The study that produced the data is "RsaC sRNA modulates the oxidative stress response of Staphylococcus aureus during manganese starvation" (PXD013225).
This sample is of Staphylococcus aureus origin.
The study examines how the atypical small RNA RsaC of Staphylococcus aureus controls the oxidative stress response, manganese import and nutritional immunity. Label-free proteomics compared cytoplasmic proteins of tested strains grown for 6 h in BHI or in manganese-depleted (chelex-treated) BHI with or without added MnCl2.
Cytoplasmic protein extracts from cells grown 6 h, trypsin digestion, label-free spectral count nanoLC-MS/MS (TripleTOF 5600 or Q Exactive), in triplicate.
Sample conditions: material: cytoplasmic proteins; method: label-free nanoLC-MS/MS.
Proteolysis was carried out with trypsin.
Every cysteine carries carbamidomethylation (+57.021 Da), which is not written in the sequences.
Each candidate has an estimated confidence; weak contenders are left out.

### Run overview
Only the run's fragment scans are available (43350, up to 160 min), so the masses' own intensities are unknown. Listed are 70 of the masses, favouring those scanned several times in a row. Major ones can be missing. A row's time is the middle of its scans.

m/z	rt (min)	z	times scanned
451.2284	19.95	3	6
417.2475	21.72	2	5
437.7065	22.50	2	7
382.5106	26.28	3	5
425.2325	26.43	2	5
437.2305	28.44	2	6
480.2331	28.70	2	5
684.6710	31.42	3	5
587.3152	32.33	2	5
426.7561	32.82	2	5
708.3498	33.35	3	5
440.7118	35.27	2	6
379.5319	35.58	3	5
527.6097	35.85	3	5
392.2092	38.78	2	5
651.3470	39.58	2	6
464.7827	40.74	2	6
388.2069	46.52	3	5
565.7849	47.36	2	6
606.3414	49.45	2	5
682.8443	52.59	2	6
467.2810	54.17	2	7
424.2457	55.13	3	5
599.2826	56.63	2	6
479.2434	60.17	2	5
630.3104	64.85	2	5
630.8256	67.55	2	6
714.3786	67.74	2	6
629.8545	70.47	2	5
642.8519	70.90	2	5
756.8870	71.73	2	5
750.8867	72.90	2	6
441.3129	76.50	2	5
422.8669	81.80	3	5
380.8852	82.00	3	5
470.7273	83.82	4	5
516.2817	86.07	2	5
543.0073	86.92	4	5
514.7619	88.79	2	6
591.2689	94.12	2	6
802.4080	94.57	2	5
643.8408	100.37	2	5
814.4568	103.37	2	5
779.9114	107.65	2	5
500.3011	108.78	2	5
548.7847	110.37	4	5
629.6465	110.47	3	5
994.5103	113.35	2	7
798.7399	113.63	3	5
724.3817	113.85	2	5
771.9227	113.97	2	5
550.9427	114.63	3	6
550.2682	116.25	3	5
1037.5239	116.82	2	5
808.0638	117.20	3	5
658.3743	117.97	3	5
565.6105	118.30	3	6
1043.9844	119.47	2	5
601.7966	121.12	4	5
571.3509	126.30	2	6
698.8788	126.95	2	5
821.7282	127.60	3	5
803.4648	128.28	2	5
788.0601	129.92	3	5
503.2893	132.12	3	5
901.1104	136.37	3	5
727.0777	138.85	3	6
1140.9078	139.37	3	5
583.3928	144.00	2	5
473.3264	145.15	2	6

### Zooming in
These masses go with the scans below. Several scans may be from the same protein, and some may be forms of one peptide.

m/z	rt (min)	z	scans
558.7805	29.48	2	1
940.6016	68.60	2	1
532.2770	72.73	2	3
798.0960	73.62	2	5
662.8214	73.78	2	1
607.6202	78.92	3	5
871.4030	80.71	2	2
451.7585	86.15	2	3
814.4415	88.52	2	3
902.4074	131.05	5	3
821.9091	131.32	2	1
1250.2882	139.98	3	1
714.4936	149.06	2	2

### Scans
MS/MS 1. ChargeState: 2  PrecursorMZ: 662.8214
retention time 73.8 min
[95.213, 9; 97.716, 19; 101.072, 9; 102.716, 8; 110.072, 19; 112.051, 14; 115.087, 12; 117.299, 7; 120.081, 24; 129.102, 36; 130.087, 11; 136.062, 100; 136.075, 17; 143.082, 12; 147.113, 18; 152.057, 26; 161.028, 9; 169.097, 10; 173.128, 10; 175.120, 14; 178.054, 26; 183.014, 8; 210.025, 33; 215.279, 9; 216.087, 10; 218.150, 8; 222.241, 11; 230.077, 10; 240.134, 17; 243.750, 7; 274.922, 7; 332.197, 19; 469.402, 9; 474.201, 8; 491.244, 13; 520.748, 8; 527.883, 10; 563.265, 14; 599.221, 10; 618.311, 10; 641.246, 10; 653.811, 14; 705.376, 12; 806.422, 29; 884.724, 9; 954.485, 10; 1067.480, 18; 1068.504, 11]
Matched peaks: nothing assigned
Match: no reliable match

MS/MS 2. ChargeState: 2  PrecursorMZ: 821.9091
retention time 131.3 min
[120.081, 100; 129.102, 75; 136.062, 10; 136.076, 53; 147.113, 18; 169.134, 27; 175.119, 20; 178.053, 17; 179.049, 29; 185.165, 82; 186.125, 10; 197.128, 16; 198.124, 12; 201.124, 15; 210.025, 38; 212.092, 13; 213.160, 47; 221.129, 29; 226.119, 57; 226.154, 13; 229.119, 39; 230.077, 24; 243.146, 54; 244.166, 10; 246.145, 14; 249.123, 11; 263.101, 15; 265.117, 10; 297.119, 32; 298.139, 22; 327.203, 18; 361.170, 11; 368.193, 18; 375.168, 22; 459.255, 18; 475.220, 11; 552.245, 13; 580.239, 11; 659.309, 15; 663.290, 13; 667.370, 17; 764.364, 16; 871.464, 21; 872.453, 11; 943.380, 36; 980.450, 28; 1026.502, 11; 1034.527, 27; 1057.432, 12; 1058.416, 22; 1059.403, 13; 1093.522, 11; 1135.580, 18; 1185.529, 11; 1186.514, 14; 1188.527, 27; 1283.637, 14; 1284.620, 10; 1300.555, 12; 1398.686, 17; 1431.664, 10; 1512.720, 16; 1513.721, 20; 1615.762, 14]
Matched peaks: 246.15 y2; 361.17 y3; 1188.53 y10; 213.16 b2; 327.20 b3; 667.37 b6; 871.46 b8; 1034.53 b9; 1135.58 b10; 229.12 y2-NH3; 1512.72 y13-NH3; 185.17 a2; 580.24 int(PN[Deamidated]GFY); 120.08 immonium F; 136.08 immonium Y; 1513.72 y13-NH3 isotope
Match: LVNKPN[Deamidated]GFYTFDNL
Chance of being right: 95%
Protein: 4-hydroxy-tetrahydrodipicolinate reductase (dapB, P63893)

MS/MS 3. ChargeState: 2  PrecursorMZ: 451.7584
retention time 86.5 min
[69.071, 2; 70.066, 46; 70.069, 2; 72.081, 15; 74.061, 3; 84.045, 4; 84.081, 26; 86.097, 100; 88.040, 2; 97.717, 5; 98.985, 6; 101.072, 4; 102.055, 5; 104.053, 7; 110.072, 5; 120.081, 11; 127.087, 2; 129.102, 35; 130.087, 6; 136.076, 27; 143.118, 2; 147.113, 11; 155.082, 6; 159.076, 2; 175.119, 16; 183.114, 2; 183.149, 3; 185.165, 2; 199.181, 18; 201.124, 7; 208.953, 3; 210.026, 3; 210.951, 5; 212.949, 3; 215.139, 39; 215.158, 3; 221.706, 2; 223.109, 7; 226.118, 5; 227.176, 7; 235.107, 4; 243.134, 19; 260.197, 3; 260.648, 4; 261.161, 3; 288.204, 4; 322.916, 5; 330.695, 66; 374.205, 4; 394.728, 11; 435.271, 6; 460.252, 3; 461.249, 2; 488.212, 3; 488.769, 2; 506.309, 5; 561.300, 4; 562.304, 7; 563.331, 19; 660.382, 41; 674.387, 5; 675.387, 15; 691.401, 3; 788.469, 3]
Matched peaks: 175.12 y1; 288.20 y2; 435.27 y3; 506.31 y4; 563.33 y5; 660.38 y6; 330.70 y6(2+); 243.13 b2; 215.14 a2; 127.09 int(PG-CO); 155.08 int(PG); 226.12 int(PGA); 261.16 int(FI); 70.07 immonium P; 84.05 immonium E-H2O; 86.10 immonium L/I; 102.06 immonium E; 120.08 immonium F
Match: IEPGAFIR
Chance of being right: 99%
Protein: 2,3,4,5-tetrahydropyridine-2,6-dicarboxylate N-acetyltransferase (dapH, Q9EZ10)

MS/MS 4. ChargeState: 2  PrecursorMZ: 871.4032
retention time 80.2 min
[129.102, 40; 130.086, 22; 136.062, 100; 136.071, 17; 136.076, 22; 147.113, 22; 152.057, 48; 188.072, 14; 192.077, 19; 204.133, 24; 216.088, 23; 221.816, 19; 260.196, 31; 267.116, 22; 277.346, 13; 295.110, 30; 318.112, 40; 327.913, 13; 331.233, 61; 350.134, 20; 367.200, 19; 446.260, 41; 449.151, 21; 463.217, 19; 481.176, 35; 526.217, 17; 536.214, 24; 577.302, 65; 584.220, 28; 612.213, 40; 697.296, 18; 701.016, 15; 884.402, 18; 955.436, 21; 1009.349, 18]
Matched peaks: nothing assigned
Match: unassigned

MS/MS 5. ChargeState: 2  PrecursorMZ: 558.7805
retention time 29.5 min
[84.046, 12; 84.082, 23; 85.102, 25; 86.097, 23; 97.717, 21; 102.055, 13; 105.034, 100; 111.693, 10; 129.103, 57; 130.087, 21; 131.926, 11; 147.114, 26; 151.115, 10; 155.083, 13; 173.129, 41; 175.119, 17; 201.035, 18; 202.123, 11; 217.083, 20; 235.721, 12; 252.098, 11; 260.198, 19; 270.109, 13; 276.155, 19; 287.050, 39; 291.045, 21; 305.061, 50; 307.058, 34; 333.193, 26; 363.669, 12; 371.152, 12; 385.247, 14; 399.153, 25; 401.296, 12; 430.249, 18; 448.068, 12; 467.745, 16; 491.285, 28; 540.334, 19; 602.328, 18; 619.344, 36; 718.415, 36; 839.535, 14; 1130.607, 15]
Matched peaks: 147.11 y1; 491.29 y4; 619.34 y5; 718.42 y6; 467.75 y8(2+); 270.11 b3; 399.15 b4; 129.10 y1-H2O; 130.09 y1-NH3; 252.10 b3-H2O; 84.05 a1; 155.08 a2; 84.08 immonium K-NH3; 102.06 immonium E
Match: [Gln->pyro-Glu]-QASEVQDTKK
Chance of being right: 99%
Protein: 2,3,4,5-tetrahydropyridine-2,6-dicarboxylate N-acetyltransferase (dapH, Q9EZ10)

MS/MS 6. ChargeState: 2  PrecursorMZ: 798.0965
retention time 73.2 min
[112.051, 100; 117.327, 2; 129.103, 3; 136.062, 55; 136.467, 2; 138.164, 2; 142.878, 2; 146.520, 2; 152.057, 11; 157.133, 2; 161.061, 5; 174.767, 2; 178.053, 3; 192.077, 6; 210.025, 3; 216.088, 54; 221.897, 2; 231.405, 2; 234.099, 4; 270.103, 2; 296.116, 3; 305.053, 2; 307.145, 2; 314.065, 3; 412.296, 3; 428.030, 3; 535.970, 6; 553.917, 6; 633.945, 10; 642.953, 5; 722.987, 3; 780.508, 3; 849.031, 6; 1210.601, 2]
Matched peaks: nothing assigned
Match: no peptide assigned

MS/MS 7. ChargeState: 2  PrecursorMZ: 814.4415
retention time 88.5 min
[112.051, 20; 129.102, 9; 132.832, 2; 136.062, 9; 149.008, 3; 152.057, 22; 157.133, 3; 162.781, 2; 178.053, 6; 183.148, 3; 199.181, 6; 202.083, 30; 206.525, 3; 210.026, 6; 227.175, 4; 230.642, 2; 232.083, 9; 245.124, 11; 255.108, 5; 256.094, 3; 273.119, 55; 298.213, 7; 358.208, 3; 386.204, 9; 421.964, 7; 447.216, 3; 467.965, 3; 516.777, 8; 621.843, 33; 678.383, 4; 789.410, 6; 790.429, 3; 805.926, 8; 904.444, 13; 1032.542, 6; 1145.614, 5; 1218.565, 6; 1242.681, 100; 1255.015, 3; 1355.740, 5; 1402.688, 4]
Matched peaks: 789.41 y7; 904.44 y8; 1032.54 y9; 516.78 y9(2+); 1145.61 y10; 1242.68 y11; 621.84 y11(2+); 1355.74 y12; 678.38 y12(2+); 202.08 b2; 273.12 b3; 386.20 b4; 255.11 b3-H2O; 256.09 b3-NH3; 245.12 a3; 358.21 a4; 805.93 p-NH3(2+)
Match: NSAIPLKDLTNTNAR
Chance of being right: 99%
Protein: 2,3,4,5-tetrahydropyridine-2,6-dicarboxylate N-acetyltransferase (dapH, Q9EZ10)
Likely also present: LIAIDQDQTAIDNAK (2+), giving 227.18 b2; 298.21 b3; 447.22 y4; 1218.57 y11; 1402.69 y13

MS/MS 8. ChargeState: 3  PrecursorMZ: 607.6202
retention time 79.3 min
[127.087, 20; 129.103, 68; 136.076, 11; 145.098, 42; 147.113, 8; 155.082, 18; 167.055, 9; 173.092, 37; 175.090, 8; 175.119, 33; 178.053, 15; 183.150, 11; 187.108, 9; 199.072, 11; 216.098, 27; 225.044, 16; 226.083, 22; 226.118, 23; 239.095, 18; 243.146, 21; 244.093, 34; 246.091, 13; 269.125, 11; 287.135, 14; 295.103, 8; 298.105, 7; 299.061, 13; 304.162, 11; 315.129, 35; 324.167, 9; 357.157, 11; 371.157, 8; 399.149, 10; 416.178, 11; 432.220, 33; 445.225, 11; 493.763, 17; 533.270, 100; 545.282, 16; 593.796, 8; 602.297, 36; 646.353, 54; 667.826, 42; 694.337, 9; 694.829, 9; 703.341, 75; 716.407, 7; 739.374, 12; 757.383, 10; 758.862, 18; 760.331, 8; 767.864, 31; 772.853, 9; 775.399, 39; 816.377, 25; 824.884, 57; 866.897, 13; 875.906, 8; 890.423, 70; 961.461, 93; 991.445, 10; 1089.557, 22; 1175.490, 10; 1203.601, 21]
Matched peaks: nothing assigned
Match: no reliable match

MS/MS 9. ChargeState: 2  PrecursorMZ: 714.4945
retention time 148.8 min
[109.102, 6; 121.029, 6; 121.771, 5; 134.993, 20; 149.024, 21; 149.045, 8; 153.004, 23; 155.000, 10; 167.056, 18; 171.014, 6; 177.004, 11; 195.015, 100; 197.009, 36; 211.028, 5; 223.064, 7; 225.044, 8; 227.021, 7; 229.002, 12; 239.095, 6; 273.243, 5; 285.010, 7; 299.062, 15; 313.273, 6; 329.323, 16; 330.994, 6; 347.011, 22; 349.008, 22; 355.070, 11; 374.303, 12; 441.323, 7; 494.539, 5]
Matched peaks: nothing assigned
Match: unknown

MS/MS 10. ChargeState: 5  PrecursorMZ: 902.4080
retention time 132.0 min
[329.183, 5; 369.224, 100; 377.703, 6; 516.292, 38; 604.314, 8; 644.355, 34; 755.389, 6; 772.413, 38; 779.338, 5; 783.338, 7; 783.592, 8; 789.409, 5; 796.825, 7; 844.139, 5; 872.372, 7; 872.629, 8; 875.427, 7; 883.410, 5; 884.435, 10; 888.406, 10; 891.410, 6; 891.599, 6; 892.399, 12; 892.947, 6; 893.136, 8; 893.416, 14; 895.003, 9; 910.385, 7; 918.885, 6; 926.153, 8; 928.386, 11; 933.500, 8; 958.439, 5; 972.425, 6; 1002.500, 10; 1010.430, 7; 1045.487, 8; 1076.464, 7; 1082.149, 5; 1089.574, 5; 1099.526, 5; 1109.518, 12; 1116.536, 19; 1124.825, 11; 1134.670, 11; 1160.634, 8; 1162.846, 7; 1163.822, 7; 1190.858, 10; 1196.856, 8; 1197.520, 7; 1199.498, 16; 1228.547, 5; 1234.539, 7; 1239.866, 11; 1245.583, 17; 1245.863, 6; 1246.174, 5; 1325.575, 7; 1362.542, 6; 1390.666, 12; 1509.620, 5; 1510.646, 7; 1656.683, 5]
Matched peaks: nothing assigned
Match: unassigned

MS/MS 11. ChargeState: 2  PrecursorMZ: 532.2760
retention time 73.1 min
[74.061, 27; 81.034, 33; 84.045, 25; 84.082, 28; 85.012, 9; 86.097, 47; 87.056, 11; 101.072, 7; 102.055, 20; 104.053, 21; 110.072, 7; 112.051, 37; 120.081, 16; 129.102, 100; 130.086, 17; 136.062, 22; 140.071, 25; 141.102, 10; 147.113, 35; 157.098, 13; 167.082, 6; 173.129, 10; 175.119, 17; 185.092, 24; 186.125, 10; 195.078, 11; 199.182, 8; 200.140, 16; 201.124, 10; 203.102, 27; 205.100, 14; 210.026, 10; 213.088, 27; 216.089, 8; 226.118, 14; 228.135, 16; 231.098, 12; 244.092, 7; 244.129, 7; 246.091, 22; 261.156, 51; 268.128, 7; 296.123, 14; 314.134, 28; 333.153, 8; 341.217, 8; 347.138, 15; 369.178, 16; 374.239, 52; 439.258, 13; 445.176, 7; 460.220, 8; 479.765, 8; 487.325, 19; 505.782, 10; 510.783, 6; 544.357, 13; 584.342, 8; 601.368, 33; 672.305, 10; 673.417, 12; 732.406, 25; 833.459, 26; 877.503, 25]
Matched peaks: 147.11 y1; 261.16 y2; 374.24 y3; 487.33 y4; 601.37 y5; 732.41 y6; 833.46 y7; 231.10 b2; 129.10 y1-H2O; 130.09 y1-NH3; 244.13 y2-NH3; 584.34 y5-NH3; 213.09 b2-H2O; 314.13 b3-H2O; 445.18 b4-H2O; 672.31 b6-H2O; 102.06 a1; 203.10 a2; 341.22 int(NIL); 347.14 int(TMN); 460.22 int(TMNI); 74.06 immonium T; 84.05 immonium E-H2O; 84.08 immonium K-NH3; 86.10 immonium L/I; 87.06 immonium N; 104.05 immonium M
Match: ETTMNILNK
Chance of being right: 99%
Protein: Hydrolase (yfbR, A0AAJ4YW04)

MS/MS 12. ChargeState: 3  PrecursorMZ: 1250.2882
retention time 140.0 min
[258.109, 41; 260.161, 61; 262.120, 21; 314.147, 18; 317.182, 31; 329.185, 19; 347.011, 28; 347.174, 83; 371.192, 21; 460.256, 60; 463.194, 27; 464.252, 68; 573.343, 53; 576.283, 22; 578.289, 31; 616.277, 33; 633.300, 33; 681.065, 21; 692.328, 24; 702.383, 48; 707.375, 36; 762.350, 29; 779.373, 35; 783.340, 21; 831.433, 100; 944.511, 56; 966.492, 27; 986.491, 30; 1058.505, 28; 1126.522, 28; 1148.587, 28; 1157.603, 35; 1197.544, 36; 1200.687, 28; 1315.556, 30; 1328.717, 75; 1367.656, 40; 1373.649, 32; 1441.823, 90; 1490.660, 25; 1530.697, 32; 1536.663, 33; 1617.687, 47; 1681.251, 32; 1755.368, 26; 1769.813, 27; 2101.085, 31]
Matched peaks: nothing assigned
Match: no confident match

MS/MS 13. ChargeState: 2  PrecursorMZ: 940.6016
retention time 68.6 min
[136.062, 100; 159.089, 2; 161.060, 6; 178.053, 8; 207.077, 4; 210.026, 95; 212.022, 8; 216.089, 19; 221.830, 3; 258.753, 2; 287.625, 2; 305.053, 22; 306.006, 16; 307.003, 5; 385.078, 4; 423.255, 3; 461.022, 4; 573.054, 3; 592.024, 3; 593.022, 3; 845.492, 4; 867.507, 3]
Matched peaks: nothing assigned
Match: no confident match

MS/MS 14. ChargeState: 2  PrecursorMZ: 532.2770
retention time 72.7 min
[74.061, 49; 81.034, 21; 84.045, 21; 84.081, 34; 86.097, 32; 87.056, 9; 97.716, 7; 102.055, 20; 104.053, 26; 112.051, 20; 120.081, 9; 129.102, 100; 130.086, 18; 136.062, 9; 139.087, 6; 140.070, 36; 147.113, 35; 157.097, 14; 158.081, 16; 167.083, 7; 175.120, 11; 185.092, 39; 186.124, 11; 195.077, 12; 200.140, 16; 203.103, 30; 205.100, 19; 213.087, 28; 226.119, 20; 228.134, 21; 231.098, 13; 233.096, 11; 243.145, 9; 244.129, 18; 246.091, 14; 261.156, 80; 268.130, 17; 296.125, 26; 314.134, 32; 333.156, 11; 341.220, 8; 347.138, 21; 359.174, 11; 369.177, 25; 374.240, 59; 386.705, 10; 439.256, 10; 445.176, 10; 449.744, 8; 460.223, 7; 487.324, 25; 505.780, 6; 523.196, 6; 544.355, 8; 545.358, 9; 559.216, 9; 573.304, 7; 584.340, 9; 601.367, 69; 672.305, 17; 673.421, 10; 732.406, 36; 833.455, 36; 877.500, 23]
Same precursor as scan 11 and at about the same time. Shared peaks include scan 11's b2, y1, y2, y3, y4, y5, y6 and y7.
Matched peaks: 147.11 y1; 261.16 y2; 374.24 y3; 487.32 y4; 601.37 y5; 732.41 y6; 833.46 y7; 231.10 b2; 129.10 y1-H2O; 130.09 y1-NH3; 243.15 y2-H2O; 244.13 y2-NH3; 584.34 y5-NH3; 213.09 b2-H2O; 314.13 b3-H2O; 445.18 b4-H2O; 559.22 b5-H2O; 672.31 b6-H2O; 102.06 a1; 203.10 a2; 200.14 int(NI-CO); 205.10 int(TM-CO); 228.13 int(NI); 233.10 int(TM); 246.09 int(MN); 341.22 int(NIL); 347.14 int(TMN); 359.17 int(MNI); 460.22 int(TMNI); 74.06 immonium T; 84.05 immonium E-H2O; 84.08 immonium K-NH3; 86.10 immonium L/I; 87.06 immonium N; 104.05 immonium M
Match: ETTMNILNK
Chance of being right: 99%
Protein: Hydrolase (yfbR, A0AAJ4YW04)

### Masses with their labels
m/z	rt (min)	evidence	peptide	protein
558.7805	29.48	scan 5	[Gln->pyro-Glu]-QASEVQDTKK	dapH
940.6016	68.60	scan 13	not assigned	-
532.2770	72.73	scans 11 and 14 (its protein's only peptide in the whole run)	ETTMNILNK	yfbR (rests on one peptide)
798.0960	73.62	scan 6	not assigned	-
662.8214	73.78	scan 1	not assigned	-
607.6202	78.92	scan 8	not assigned	-
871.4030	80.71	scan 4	not assigned	-
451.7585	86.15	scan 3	IEPGAFIR	dapH
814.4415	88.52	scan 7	NSAIPLKDLTNTNAR	dapH
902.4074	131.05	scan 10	not assigned	-
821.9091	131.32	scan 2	LVNKPN[Deamidated]GFYTFDNL	dapB
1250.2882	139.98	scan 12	not assigned	-
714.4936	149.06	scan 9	not assigned	-

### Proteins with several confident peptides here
- Scans 3, 5 and 7: 3 peptides of 2,3,4,5-tetrahydropyridine-2,6-dicarboxylate N-acetyltransferase (dapH, Q9EZ10). These scans cover residues 80-102 and 219-228 of its 239 residues.